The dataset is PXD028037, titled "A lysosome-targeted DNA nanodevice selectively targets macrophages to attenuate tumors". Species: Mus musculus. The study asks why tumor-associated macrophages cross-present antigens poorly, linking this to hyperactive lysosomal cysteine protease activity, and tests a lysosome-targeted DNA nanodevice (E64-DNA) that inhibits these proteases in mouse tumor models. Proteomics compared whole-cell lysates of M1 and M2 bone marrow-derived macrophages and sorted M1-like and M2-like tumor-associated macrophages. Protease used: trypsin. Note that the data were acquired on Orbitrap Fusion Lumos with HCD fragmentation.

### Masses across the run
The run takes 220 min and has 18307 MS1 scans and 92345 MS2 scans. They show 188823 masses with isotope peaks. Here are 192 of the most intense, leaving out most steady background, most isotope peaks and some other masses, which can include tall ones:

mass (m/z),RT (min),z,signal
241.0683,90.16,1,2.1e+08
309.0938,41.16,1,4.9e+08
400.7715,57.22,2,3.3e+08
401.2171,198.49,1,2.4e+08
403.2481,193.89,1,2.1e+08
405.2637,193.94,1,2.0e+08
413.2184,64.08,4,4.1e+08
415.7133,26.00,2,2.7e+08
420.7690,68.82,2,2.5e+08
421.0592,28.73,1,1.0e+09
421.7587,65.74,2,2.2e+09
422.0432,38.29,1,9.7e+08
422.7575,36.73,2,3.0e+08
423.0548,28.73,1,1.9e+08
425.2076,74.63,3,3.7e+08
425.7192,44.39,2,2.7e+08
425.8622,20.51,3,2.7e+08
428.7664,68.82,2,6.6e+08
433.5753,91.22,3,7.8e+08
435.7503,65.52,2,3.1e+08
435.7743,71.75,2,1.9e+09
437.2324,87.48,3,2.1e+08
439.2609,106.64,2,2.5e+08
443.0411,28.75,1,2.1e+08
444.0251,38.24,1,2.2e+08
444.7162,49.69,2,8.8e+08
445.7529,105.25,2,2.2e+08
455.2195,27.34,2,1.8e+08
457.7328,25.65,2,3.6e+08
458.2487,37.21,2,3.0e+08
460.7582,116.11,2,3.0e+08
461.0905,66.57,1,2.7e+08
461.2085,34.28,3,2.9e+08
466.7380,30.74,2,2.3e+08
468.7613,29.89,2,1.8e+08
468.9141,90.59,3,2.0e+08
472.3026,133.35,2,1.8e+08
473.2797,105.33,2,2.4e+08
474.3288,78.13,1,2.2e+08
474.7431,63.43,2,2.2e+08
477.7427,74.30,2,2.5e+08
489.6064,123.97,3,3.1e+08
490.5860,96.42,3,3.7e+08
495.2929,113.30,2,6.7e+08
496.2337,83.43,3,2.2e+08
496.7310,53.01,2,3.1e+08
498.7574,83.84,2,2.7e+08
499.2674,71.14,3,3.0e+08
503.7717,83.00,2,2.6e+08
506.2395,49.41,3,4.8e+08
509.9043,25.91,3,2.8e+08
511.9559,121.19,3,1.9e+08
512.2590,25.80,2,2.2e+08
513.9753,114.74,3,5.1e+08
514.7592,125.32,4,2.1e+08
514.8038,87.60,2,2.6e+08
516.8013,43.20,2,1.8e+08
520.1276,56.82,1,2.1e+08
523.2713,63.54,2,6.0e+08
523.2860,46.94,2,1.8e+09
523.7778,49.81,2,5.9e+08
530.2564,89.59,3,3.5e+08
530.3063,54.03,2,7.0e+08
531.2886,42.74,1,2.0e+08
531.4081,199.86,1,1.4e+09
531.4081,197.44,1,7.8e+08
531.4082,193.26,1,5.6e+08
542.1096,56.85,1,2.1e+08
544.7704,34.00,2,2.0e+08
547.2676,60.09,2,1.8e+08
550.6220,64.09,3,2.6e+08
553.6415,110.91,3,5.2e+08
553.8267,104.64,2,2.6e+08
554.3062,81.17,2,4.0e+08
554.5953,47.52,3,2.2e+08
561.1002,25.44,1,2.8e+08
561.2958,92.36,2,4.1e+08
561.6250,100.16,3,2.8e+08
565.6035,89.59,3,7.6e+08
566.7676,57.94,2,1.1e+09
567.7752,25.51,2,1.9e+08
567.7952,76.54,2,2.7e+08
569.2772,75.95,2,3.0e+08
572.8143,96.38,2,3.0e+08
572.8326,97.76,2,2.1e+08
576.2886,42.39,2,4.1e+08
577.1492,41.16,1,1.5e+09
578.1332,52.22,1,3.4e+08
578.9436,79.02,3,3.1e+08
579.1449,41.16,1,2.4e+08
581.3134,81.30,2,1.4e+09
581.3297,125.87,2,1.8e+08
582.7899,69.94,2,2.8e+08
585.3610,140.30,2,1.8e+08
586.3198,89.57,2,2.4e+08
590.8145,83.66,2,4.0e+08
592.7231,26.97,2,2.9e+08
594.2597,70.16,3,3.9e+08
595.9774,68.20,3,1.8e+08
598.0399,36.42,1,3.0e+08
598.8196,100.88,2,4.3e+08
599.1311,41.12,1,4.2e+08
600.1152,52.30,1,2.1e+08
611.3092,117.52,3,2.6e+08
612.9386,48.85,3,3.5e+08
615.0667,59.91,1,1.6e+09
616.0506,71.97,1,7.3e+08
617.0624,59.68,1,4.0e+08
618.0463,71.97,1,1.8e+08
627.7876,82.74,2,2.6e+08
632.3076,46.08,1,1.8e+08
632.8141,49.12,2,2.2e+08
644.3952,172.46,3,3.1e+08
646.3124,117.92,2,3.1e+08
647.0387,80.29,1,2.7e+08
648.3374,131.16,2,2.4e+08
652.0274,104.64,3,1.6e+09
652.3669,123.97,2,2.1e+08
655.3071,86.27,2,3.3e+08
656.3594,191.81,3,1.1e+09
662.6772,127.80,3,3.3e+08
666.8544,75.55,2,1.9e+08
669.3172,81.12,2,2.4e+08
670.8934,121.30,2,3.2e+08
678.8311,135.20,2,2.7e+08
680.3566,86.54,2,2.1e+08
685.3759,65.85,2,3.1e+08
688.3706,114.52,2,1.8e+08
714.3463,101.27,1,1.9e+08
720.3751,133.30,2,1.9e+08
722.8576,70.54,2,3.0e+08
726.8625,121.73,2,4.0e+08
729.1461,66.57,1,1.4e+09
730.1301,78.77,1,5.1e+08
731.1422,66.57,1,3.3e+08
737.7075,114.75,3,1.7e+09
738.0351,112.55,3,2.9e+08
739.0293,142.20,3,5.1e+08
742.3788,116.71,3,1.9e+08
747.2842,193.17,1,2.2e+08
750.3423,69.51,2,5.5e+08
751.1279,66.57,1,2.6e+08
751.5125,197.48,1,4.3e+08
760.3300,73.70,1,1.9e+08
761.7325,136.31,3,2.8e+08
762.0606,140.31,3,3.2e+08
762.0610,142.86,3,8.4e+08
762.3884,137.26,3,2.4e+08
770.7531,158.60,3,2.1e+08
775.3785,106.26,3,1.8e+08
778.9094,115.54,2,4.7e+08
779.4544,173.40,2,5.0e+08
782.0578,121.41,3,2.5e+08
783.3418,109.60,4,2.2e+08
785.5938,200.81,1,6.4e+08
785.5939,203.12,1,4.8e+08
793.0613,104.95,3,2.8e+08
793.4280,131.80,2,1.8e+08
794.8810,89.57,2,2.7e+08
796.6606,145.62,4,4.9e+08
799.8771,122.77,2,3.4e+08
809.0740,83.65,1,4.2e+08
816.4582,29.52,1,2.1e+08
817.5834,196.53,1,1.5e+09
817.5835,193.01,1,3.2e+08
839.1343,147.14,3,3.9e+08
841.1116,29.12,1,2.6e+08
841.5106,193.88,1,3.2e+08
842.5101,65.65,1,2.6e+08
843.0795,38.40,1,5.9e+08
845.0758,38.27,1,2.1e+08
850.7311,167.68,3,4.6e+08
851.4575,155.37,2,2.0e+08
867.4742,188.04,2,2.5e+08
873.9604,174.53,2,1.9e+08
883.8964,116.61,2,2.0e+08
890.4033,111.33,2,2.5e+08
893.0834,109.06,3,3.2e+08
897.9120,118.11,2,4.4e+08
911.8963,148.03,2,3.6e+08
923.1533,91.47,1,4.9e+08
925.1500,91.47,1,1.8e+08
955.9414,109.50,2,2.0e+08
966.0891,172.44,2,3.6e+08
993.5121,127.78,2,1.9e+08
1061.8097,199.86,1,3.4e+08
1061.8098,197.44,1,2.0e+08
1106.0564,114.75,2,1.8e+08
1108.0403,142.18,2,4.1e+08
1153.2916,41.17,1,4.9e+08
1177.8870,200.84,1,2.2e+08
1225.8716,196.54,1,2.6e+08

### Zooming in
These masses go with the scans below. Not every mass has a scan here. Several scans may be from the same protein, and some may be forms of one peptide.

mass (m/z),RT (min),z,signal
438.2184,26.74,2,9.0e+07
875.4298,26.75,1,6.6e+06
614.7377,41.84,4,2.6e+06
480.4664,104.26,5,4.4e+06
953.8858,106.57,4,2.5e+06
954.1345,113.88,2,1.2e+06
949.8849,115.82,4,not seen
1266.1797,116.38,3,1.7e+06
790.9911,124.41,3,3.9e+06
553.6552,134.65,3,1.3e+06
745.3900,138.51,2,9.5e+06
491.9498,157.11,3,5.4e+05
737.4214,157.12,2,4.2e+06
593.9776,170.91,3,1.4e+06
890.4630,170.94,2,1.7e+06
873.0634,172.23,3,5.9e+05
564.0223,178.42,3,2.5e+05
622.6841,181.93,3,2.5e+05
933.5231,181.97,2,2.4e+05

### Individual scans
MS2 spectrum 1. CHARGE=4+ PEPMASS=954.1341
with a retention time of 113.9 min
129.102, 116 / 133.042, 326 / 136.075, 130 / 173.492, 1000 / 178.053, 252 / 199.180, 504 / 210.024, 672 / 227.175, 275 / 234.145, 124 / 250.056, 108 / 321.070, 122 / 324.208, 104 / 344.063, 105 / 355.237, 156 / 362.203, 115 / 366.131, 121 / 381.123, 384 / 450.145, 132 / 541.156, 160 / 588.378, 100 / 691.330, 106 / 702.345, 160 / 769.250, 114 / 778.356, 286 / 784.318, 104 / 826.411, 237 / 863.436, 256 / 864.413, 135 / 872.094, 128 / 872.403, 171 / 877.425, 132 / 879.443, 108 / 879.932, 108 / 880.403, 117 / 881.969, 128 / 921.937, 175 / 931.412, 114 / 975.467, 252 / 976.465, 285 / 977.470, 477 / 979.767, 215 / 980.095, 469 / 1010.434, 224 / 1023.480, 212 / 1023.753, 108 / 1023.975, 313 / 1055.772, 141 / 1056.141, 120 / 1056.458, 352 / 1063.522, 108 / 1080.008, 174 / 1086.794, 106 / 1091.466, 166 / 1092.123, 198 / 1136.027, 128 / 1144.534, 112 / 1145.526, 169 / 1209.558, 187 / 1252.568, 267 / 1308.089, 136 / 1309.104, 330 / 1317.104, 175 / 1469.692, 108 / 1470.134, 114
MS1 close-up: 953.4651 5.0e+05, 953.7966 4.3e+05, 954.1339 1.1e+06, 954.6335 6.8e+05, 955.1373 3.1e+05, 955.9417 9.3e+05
What each peak is:
234.145 → y2 +SK
362.203 → y3 +Q
588.378 → y5 +LI
863.436 → y7 +C[+57.0215]D
702.345 → y12^2
1010.434 → y25^3
381.123 → b3 +YGC[+57.0215]
541.156 → b4 +C[+57.0215]
129.102 → y1-18
133.042 → imm. C(cam)
136.075 → imm. Y
Sequence: YGC[+57.0215]C[+57.0215]PM[+15.9949]PN[+0.9840]AIC[+57.0215]C[+57.0215]SDHLHC[+57.0215]C[+57.0215]PQDTVC[+57.0215]DLIQSK
Confidence: about even
Alternatives: YGC[+57.0215]C[+57.0215]PM[+15.9949]PNAIC[+57.0215]C[+57.0215]SDHLHC[+57.0215]C[+57.0215]PQDTVC[+57.0215]DLIQSK as its M+1 isotope - about even

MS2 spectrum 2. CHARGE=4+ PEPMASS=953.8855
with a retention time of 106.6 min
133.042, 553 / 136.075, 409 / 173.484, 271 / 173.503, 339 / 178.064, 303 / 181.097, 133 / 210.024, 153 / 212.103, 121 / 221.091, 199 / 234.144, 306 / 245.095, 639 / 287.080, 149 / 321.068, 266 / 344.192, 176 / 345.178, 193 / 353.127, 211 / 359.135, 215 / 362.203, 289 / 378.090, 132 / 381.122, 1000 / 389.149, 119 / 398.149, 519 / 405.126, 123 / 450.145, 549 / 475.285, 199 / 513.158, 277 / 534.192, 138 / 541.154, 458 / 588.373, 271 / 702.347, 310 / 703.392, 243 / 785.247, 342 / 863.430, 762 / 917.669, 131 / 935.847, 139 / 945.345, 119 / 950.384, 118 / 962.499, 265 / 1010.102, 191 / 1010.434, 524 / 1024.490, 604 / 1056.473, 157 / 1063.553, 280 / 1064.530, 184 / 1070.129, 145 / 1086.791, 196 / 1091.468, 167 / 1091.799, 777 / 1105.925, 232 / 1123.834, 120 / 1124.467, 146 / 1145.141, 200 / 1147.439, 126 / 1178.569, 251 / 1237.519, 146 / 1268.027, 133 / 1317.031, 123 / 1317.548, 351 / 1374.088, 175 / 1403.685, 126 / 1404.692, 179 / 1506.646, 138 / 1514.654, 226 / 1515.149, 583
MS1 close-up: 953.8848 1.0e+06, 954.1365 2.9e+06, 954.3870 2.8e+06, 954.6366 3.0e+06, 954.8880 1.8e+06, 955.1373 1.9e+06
What each peak is:
234.144 → y2 +SK
362.203 → y3 +Q
475.285 → y4 +I
588.373 → y5 +L
703.392 → y6 +D
863.430 → y7 +C[+57.0215]
962.499 → y8 +V
1063.553 → y9 +T
1178.569 → y10 +D
1403.685 → y12 +PQ
702.347 → y12^2
1317.031 → y21^2
1514.654 → y25^2
1010.102 → y25^3
1091.468 → y27^3 +PM[+15.9949]
221.091 → b2 +YG
381.122 → b3 +C[+57.0215]
541.154 → b4 +C[+57.0215]
785.247 → b6 +PM[+15.9949]
344.192 → y3-18
345.178 → y3-17
353.127 → a3
513.158 → a4
378.090 → int. GC[+57.0215]C[+57.0215]
389.149 → int. C[+57.0215]DL
405.126 → int. C[+57.0215]PM[+15.9949]
133.042 → imm. C(cam)
136.075 → imm. Y
1010.434 → y25^3 13C
1404.692 → y12 13C
1515.149 → y25^2 13C
Sequence: YGC[+57.0215]C[+57.0215]PM[+15.9949]PNAIC[+57.0215]C[+57.0215]SDHLHC[+57.0215]C[+57.0215]PQDTVC[+57.0215]DLIQSK
Confidence: almost certain

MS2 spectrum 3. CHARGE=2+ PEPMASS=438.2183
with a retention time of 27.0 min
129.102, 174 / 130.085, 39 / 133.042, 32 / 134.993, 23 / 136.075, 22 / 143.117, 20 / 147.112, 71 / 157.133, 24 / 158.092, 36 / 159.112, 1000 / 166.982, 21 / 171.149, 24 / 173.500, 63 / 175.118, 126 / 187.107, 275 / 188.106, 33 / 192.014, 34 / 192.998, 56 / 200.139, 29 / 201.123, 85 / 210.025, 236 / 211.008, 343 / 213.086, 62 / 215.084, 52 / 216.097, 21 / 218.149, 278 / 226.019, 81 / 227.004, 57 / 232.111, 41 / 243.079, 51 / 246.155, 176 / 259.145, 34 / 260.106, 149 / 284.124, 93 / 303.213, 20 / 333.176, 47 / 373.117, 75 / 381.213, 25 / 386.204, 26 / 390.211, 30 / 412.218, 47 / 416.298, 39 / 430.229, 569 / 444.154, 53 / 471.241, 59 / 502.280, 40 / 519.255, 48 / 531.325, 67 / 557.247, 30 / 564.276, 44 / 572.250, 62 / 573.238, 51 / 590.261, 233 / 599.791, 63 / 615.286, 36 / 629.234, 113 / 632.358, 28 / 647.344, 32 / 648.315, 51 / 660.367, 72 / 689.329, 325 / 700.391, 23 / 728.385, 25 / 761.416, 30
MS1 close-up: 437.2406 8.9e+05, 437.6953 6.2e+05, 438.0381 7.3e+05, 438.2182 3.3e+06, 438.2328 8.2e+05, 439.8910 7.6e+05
What each peak is:
147.112 → y1 +K
218.149 → y2 +A
333.176 → y3 +D
430.229 → y4 +P
590.261 → y5 +C[+57.0215]
689.329 → y6 +V
187.107 → b2 +SV
129.102 → y1-18
130.085 → y1-17
200.139 → y2-18
201.123 → y2-17
412.218 → y4-18
572.250 → y5-18
573.238 → y5-17
159.112 → a2
213.086 → int. PD
232.111 → int. VC[+57.0215]-28
260.106 → int. VC[+57.0215]
284.124 → int. PDA
373.117 → int. C[+57.0215]PD
444.154 → int. C[+57.0215]PDA
133.042 → imm. C(cam)
Sequence: SVVC[+57.0215]PDAK
Confidence: almost certain

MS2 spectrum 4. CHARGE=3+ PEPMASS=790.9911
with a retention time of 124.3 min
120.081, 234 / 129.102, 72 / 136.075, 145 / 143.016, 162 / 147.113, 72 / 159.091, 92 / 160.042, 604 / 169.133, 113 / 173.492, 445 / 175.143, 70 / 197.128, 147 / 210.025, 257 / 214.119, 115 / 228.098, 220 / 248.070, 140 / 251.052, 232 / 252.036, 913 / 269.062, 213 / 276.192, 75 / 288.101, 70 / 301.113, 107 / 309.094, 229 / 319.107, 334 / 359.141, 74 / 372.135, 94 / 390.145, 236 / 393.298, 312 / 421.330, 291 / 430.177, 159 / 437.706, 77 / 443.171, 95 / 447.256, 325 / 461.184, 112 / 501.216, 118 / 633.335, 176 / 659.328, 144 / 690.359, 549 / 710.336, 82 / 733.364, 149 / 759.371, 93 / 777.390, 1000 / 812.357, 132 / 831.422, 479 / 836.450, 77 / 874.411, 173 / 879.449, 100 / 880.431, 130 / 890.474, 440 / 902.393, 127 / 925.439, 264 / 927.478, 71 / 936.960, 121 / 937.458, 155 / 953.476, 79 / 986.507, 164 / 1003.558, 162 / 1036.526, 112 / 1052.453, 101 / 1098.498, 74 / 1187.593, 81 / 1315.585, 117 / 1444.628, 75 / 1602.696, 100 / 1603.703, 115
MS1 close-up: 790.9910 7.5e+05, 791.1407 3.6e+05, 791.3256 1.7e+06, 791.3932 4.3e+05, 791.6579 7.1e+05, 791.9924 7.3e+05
What each peak is: no assignments
Sequence: unassigned

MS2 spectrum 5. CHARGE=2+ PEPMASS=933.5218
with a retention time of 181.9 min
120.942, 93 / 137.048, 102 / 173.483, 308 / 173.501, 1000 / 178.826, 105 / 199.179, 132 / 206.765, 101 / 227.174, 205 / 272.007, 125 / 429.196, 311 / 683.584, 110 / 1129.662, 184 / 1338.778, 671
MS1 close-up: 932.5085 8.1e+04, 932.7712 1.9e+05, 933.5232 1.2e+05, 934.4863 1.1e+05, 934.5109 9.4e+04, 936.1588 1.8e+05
What each peak is:
1338.778 → y12
429.196 → b4
Sequence: EGLEVPLIAVVQWSTPK
Confidence: about even

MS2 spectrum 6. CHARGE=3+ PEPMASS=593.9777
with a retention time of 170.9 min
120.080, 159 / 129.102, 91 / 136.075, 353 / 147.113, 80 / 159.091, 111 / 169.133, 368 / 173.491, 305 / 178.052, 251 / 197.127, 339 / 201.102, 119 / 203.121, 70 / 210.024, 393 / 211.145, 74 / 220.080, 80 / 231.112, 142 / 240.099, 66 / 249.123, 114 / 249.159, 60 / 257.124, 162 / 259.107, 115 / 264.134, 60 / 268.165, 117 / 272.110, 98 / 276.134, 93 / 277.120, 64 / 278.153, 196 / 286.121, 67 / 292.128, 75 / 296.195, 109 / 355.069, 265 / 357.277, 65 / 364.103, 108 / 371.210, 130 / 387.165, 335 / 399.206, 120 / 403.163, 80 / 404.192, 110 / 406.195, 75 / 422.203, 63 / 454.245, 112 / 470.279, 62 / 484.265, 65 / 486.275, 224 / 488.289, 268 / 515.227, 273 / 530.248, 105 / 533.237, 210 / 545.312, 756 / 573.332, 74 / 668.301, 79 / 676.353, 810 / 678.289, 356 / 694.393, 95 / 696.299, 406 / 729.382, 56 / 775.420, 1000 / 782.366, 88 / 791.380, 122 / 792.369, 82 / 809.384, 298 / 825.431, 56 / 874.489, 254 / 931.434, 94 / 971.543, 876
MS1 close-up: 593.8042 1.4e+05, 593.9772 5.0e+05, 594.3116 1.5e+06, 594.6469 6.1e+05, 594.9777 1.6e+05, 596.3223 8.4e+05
What each peak is:
147.113 → y1 +K
278.153 → y2 +M
488.289 → y4 +PL
545.312 → y5 +G
676.353 → y6 +M
775.420 → y7 +V
874.489 → y8 +V
971.543 → y9 +P
486.275 → y9^2
277.120 → b2 +EF
533.237 → b4 +QQ
696.299 → b5 +Y
809.384 → b6 +L
129.102 → y1-18
470.279 → y4-18
259.107 → b2-18
387.165 → b3-18
515.227 → b4-18
678.289 → b5-18
791.380 → b6-18
249.123 → a2
668.301 → a5
169.133 → int. PV-28
197.127 → int. PV
211.145 → int. LP
257.124 → int. QQ
264.134 → int. QY-28
268.165 → int. GPL
276.134 → int. FQ
286.121 → int. MGP
292.128 → int. QY
296.195 → int. PVV
399.206 → int. MGPL
404.192 → int. FQQ
120.080 → imm. F
136.075 → imm. Y
Sequence: EFQQYLPVVMGPLMK
Confidence: almost certain

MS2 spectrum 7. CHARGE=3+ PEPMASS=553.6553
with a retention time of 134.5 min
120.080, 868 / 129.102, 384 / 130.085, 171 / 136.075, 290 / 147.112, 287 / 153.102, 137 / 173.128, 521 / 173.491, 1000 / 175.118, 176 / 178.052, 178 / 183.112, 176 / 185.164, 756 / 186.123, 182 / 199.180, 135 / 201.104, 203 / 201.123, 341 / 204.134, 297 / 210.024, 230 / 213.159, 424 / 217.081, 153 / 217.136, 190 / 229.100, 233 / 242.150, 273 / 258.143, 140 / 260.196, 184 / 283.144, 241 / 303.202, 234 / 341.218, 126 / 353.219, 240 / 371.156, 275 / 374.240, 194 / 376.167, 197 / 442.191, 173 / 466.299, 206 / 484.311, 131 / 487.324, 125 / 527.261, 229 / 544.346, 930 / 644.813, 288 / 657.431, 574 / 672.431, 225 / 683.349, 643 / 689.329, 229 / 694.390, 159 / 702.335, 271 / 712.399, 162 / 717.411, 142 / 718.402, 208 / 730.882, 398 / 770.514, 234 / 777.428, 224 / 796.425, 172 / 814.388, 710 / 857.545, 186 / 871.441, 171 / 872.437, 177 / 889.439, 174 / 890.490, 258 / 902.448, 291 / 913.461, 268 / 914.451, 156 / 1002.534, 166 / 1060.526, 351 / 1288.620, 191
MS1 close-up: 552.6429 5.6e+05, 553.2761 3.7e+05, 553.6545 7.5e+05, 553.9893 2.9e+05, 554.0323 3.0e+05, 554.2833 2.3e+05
What each peak is:
147.112 → y1 +K
204.134 → y2 +G
303.202 → y3 +V
374.240 → y4 +A
487.324 → y5 +L
544.346 → y6 +G
657.431 → y7 +I
770.514 → y8 +L
857.545 → y9 +S
186.123 → b2 +GK
689.329 → b6
889.439 → b8 +IS
1002.534 → b9 +L
129.102 → y1-18
130.085 → y1-17
871.441 → b8-18
242.150 → int. GLA
341.218 → int. GLAV
872.437 → b8-18 13C
Sequence: GKTIEC[+57.0215]ISLIGLAVGK
Confidence: almost certain

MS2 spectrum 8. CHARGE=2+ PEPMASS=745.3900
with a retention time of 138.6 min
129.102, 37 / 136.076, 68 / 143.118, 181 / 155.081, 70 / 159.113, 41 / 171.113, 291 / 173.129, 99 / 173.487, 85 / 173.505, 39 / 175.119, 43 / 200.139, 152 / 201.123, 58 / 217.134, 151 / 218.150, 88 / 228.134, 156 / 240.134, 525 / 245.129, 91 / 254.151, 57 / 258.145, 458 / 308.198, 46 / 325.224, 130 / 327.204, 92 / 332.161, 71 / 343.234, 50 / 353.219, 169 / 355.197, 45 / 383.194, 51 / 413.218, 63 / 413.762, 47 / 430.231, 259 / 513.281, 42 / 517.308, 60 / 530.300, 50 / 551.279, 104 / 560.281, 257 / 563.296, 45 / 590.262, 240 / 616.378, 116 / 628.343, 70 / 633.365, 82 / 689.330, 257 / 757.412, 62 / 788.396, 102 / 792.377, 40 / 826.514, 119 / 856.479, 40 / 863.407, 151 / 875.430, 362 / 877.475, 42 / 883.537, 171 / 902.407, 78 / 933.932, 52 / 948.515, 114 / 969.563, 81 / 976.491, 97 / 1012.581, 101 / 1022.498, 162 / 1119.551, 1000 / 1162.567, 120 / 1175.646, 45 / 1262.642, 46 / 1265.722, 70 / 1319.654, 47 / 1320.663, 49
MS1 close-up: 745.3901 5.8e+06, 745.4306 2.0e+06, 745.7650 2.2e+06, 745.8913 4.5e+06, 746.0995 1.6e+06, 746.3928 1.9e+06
Compared with scan 3, this peptide measures about 614.34 Da heavier. The peaks in common include scan 3's y2, y4, y5 and y6.
What each peak is:
218.150 → y2 +AK
430.231 → y4 +PD
590.262 → y5 +C[+57.0215]
689.330 → y6 +V
788.396 → y7 +V
875.430 → y8 +S
1022.498 → y9 +F
1119.551 → y10 +P
560.281 → y10^2
171.113 → b2 +AV
258.145 → b3 +S
129.102 → y1-18
200.139 → y2-18
201.123 → y2-17
551.279 → y10-18^2
240.134 → b3-18
353.219 → b4-18
143.118 → a2
217.134 → int. PF-28
245.129 → int. PF
332.161 → int. PFS
530.300 → int. PFSVV
Sequence: AVSLPFSVVC[+57.0215]PDAK
Confidence: almost certain
Likely interfering peptide: NIVWIAEC[+57.0215]ISQR [z=2] - y1 175.119, b2 228.134, b3 327.204, b4 513.281, y7 863.407, y8 976.491, y9 1162.567

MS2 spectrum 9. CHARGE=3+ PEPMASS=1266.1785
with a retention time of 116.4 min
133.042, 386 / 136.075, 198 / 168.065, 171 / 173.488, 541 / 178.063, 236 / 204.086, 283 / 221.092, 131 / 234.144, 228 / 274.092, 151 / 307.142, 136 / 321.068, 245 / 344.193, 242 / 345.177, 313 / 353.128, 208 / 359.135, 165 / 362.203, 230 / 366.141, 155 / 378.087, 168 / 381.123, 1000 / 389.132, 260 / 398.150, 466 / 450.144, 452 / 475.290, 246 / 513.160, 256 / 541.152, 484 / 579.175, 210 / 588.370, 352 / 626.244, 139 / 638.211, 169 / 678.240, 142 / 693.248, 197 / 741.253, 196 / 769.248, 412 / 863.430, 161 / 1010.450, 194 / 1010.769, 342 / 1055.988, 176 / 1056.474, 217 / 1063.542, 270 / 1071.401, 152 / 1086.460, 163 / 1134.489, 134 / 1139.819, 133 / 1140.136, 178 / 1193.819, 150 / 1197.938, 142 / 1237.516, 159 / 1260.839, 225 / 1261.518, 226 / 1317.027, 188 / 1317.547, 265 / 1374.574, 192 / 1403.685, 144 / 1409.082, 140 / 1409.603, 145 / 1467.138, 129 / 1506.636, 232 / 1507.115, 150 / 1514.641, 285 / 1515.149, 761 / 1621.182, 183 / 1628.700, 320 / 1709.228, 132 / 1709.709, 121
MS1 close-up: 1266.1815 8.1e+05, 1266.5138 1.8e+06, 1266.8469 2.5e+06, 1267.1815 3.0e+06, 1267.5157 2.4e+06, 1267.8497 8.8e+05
Relative to scan 2, this peptide measures about 16.00 Da lighter. The peaks in common include that scan's y3, y4, y5, y7, y9, y12, y21^2 and y25^2. Shifted by that mass: scan 2's b6 to 769.248.
What each peak is:
234.144 → y2 +SK
362.203 → y3 +Q
475.290 → y4 +I
588.370 → y5 +L
863.430 → y7 +C[+57.0215]D
1063.542 → y9 +TV
1403.685 → y12 +PQD
1055.988 → y17^2
1317.027 → y21^2
1409.082 → y23^2 +AI
1514.641 → y25^2 +PN
1628.700 → y27^2 +PM
221.092 → b2 +YG
381.123 → b3 +C[+57.0215]
541.152 → b4 +C[+57.0215]
638.211 → b5 +P
769.248 → b6 +M
344.193 → y3-18
345.177 → y3-17
353.128 → a3
513.160 → a4
741.253 → a6
378.087 → int. GC[+57.0215]C[+57.0215]
389.132 → int. C[+57.0215]PM
133.042 → imm. C(cam)
136.075 → imm. Y
1515.149 → y25^2 13C
Sequence: YGC[+57.0215]C[+57.0215]PMPNAIC[+57.0215]C[+57.0215]SDHLHC[+57.0215]C[+57.0215]PQDTVC[+57.0215]DLIQSK
Confidence: almost certain

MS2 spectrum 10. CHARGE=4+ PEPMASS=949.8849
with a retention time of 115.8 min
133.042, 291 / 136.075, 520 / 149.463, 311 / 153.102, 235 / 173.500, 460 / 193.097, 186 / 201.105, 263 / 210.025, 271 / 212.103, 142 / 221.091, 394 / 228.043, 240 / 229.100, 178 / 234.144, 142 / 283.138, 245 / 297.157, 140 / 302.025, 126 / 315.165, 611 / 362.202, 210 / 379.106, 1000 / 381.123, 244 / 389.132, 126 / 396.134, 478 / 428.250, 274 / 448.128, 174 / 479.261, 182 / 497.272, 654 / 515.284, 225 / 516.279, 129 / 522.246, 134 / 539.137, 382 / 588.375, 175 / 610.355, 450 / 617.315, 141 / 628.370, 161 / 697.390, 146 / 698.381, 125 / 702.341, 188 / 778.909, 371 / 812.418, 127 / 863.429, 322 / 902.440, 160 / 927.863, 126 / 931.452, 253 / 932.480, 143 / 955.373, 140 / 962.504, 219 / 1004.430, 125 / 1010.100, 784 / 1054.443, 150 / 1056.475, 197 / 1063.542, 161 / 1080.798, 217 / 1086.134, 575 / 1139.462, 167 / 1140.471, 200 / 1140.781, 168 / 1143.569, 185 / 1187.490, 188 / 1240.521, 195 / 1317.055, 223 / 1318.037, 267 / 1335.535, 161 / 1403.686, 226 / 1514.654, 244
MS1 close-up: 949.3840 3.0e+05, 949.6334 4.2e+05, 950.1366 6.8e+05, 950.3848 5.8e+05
The same neutral mass as scan 9, in a different charge state. Recurring here: scan 9's y2, y3, y5, y7, y9, y12, y21^2 and y25^2.
What each peak is:
234.144 → y2 +SK
362.202 → y3 +Q
588.375 → y5 +LI
863.429 → y7 +C[+57.0215]D
962.504 → y8 +V
1063.542 → y9 +T
1403.686 → y12 +PQD
702.341 → y12^2
1317.055 → y21^2
1514.654 → y25^2
1010.100 → y25^3
1086.134 → y27^3 +PM
1139.462 → y28^3 +C[+57.0215]
221.091 → b2 +YG
381.123 → b3 +C[+57.0215]
193.097 → a2
283.138 → int. PNA
389.132 → int. C[+57.0215]PM
133.042 → imm. C(cam)
136.075 → imm. Y
Sequence: YGC[+57.0215]C[+57.0215]PMPNAIC[+57.0215]C[+57.0215]SDHLHC[+57.0215]C[+57.0215]PQDTVC[+57.0215]DLIQSK
Confidence: highly likely

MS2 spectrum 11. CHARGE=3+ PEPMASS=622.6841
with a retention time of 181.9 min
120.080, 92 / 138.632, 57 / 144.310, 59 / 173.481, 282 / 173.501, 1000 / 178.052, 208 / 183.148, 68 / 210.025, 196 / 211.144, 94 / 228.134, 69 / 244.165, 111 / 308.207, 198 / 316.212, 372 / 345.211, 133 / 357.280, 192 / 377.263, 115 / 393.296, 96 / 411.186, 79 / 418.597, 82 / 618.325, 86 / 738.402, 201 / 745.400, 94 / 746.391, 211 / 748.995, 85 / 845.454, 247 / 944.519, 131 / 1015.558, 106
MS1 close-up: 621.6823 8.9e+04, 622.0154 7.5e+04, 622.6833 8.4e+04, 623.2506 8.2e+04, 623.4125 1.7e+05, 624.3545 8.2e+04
What each peak is:
244.165 → y2 +PK
345.211 → y3 +T
618.325 → y5 +WS
746.391 → y6 +Q
845.454 → y7 +V
944.519 → y8 +V
1015.558 → y9 +A
738.402 → b7
411.186 → b4-18
Sequence: EGLEVPLIAVVQWSTPK
Confidence: almost certain

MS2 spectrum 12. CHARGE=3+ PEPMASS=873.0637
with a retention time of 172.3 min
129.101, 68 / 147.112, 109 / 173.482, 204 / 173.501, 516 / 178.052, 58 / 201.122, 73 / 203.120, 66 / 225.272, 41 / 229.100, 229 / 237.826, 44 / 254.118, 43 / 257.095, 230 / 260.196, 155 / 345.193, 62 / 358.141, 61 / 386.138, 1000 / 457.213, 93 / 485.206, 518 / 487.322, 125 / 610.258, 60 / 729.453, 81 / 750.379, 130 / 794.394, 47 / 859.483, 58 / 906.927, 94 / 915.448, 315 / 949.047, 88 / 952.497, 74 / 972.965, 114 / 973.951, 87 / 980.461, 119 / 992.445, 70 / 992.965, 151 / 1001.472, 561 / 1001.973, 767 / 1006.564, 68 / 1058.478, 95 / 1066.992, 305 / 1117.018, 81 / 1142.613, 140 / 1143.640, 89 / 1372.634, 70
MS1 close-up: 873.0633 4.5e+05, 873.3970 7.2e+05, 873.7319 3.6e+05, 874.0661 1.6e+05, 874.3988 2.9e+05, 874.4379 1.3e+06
What each peak is:
147.112 → y1 +K
260.196 → y2 +L
487.322 → y5 +GGI
729.453 → y7 +EL
1142.613 → y10 +HFE
750.379 → y13^2 +NNE
915.448 → y16^2 +GC[+57.0215]L
972.965 → y17^2 +D
1001.472 → y18^2 +G
1066.992 → y19^2 +M
257.095 → b2 +C[+39.9949]I
386.138 → b3 +E
485.206 → b4 +V
129.101 → y1-18
906.927 → y16-17^2
992.965 → y18-17^2
1058.478 → y19-17^2
229.100 → a2
358.141 → a3
457.213 → a4
1001.973 → y18^2 13C
Sequence: C[+39.9949]IEVMGDGC[+57.0215]LNNEHFEELGGILK
Confidence: more likely than not

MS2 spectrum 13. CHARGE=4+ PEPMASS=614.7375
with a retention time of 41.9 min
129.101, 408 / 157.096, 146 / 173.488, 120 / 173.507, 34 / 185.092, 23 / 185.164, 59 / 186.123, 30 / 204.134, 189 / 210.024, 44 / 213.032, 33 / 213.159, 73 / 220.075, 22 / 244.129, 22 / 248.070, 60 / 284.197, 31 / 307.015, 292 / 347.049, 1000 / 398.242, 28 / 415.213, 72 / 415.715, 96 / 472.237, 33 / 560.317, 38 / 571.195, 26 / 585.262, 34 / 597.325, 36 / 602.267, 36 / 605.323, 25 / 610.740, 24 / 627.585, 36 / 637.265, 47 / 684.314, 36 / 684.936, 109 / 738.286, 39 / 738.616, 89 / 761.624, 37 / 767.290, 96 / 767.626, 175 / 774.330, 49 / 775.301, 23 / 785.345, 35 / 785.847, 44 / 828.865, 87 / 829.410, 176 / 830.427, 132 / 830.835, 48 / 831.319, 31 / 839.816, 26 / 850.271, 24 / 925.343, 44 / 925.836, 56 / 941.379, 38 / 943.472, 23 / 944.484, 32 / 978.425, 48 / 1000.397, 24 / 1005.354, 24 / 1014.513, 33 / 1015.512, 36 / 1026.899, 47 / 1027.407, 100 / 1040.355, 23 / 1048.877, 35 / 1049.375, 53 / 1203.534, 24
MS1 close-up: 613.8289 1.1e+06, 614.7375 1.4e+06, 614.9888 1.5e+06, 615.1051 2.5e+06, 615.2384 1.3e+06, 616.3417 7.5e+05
What each peak is:
204.134 → y2 +GK
637.265 → y6
774.330 → y7 +H
978.425 → y9 +GF
1203.534 → y11 +PQ
602.267 → y11^2
830.835 → y14^2 +HC[+57.0215]C[+57.0215]
627.585 → y16^3 +GY
1026.899 → y18^2 +GD
684.936 → y18^3
738.286 → y19^3 +C[+57.0215]
767.290 → y20^3 +S
157.096 → b2 +GV
244.129 → b3 +S
186.123 → y2-18
129.101 → a2
738.616 → y19^3 13C
767.626 → y20^3 13C
1027.407 → y18^2 13C
Sequence: GVSC[+57.0215]GDGYHC[+57.0215]C[+57.0215]PQGFHC[+57.0215]SADGK
Confidence: highly likely

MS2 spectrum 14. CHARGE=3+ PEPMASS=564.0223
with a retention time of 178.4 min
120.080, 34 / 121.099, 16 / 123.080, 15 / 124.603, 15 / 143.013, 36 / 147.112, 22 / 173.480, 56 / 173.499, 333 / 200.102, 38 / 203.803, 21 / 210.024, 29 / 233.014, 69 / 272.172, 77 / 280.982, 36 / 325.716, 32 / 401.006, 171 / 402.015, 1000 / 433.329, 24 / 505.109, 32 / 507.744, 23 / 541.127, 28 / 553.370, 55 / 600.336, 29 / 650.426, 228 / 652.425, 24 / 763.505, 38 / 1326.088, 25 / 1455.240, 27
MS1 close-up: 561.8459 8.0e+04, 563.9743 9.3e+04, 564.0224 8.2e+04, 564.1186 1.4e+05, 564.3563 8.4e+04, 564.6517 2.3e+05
What each peak is:
147.112 → y1 +K
553.370 → y5
650.426 → y6 +P
325.716 → y6^2
763.505 → y7 +L
200.102 → b2 +AQ
600.336 → b6
Sequence: AQVSTLLTLLPPPVLK
Confidence: highly likely

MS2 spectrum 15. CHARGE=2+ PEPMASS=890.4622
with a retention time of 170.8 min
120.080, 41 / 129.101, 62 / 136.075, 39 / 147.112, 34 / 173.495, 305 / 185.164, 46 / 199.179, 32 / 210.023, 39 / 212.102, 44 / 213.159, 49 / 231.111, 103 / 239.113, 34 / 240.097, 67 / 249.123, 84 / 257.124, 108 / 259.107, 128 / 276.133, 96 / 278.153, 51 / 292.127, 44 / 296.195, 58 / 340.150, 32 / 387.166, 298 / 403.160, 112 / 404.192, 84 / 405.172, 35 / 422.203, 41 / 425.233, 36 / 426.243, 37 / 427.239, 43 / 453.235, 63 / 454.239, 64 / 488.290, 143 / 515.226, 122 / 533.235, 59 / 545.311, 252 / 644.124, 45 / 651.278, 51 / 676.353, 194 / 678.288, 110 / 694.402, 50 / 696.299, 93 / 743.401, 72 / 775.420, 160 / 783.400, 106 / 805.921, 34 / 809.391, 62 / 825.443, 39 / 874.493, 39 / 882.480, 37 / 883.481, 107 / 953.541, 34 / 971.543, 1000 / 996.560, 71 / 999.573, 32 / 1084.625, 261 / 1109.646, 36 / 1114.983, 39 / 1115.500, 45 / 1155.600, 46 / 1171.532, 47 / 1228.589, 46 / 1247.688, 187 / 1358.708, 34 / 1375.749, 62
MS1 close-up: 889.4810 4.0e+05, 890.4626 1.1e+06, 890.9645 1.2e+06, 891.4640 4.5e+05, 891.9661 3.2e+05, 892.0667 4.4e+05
Same neutral mass as scan 6, at another charge and at about the same time. Recurring here: scan 6's y1, y2, y4, y5, y6, y7, y8 and y9.
What each peak is:
147.112 → y1 +K
278.153 → y2 +M
488.290 → y4 +PL
545.311 → y5 +G
676.353 → y6 +M
775.420 → y7 +V
874.493 → y8 +V
971.543 → y9 +P
1084.625 → y10 +L
1247.688 → y11 +Y
1375.749 → y12 +Q
533.235 → b4
696.299 → b5 +Y
809.391 → b6 +L
129.101 → y1-18
259.107 → b2-18
387.166 → b3-18
515.226 → b4-18
678.288 → b5-18
249.123 → a2
257.124 → int. QQ
276.133 → int. FQ
292.127 → int. QY
296.195 → int. PVV
404.192 → int. FQQ
427.239 → int. PVVM
120.080 → imm. F
136.075 → imm. Y
Sequence: EFQQYLPVVMGPLMK
Confidence: almost certain

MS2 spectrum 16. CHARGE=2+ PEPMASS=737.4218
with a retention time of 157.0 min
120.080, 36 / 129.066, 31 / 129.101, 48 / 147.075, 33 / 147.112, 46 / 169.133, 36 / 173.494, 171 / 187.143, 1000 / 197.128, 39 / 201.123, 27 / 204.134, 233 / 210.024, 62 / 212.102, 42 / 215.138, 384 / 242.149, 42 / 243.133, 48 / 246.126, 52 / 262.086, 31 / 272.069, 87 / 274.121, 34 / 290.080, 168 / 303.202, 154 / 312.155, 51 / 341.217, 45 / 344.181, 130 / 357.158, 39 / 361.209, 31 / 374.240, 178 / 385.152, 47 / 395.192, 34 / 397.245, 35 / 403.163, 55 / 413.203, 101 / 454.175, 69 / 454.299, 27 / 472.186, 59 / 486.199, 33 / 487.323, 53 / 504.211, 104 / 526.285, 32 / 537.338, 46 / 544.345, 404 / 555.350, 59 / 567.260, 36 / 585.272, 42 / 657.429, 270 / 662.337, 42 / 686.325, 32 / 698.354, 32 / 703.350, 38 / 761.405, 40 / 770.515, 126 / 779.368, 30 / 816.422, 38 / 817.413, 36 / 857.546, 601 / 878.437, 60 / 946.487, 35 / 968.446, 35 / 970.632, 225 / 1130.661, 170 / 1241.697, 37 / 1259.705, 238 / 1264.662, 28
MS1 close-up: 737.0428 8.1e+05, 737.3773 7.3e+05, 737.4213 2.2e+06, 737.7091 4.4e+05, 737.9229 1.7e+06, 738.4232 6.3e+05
Against scan 7, the neutral mass is about 185.12 Da lighter. The peaks in common include scan 7's y2, y3, y4, y5, y6, y7, y8 and y9. Moved by the same mass: scan 7's b6 to 504.211 (b4 here), b9 to 817.413 (b7 here).
What each peak is:
147.112 → y1 +K
204.134 → y2 +G
303.202 → y3 +V
374.240 → y4 +A
487.323 → y5 +L
544.345 → y6 +G
657.429 → y7 +I
770.515 → y8 +L
857.546 → y9 +S
970.632 → y10 +I
1130.661 → y11 +C[+57.0215]
1259.705 → y12 +E
215.138 → b2 +TI
344.181 → b3 +E
504.211 → b4 +C[+57.0215]
817.413 → b7 +ISL
129.101 → y1-18
1241.697 → y12-18
197.128 → b2-18
486.199 → b4-18
187.143 → a2
201.123 → int. IS
242.149 → int. GLA
243.133 → int. IE
246.126 → int. C[+57.0215]I-28
262.086 → int. EC[+57.0215]-28
272.069 → int. EC[+57.0215]-18
274.121 → int. C[+57.0215]I
290.080 → int. EC[+57.0215]
341.217 → int. GLAV
385.152 → int. IEC[+57.0215]-18
403.163 → int. IEC[+57.0215]
Sequence: TIEC[+57.0215]ISLIGLAVGK
Confidence: almost certain

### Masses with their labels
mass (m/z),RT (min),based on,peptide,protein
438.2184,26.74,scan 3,SVVC[+57.0215]PDAK,Grn
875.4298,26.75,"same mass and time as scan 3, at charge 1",SVVC[+57.0215]PDAK,Grn
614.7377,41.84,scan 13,GVSC[+57.0215]GDGYHC[+57.0215]C[+57.0215]PQGFHC[+57.0215]SADGK,Grn
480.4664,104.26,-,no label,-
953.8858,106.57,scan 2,YGC[+57.0215]C[+57.0215]PM[+15.9949]PNAIC[+57.0215]C[+57.0215]SDHLHC[+57.0215]C[+57.0215]PQDTVC[+57.0215]DLIQSK,Grn
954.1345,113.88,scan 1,YGC[+57.0215]C[+57.0215]PM[+15.9949]PN[+0.9840]AIC[+57.0215]C[+57.0215]SDHLHC[+57.0215]C[+57.0215]PQDTVC[+57.0215]DLIQSK (modification uncertain),Grn
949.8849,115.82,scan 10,YGC[+57.0215]C[+57.0215]PMPNAIC[+57.0215]C[+57.0215]SDHLHC[+57.0215]C[+57.0215]PQDTVC[+57.0215]DLIQSK,Grn
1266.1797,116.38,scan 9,YGC[+57.0215]C[+57.0215]PMPNAIC[+57.0215]C[+57.0215]SDHLHC[+57.0215]C[+57.0215]PQDTVC[+57.0215]DLIQSK,Grn
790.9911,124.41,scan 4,no label,-
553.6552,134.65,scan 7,GKTIEC[+57.0215]ISLIGLAVGK,Ipo5
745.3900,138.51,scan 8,AVSLPFSVVC[+57.0215]PDAK,Grn
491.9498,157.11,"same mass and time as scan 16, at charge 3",TIEC[+57.0215]ISLIGLAVGK,Ipo5
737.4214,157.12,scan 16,TIEC[+57.0215]ISLIGLAVGK,Ipo5
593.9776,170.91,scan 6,EFQQYLPVVMGPLMK,Ipo5
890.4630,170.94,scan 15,EFQQYLPVVMGPLMK,Ipo5
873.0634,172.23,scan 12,C[+39.9949]IEVMGDGC[+57.0215]LNNEHFEELGGILK (uncertain),"Ipo5, if the peptide is right"
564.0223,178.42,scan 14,AQVSTLLTLLPPPVLK,Trappc14
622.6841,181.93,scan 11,EGLEVPLIAVVQWSTPK,Trappc14
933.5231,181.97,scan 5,EGLEVPLIAVVQWSTPK (uncertain),"Trappc14, if the peptide is right"

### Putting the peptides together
- Scans 1, 2, 3, 8, 9, 10 and 13: 4 peptides of Progranulin (Grn, P28798). These scans cover residues 89-110, 198-211 and 228-258 of its 589 residues.
- Scans 6, 7, 15 and 16: 3 peptides of Importin-5 (Ipo5, Q8BKC5). These scans cover residues 555-570 and 618-632 of its 1097 residues. Scan 12 may belong here too.
- Scans 11 and 14: 2 peptides of Trafficking protein particle complex subunit 14 (Trappc14, Q3UTZ3). These scans cover residues 211-226 and 331-347 of its 580 residues. Scan 5 may belong here too.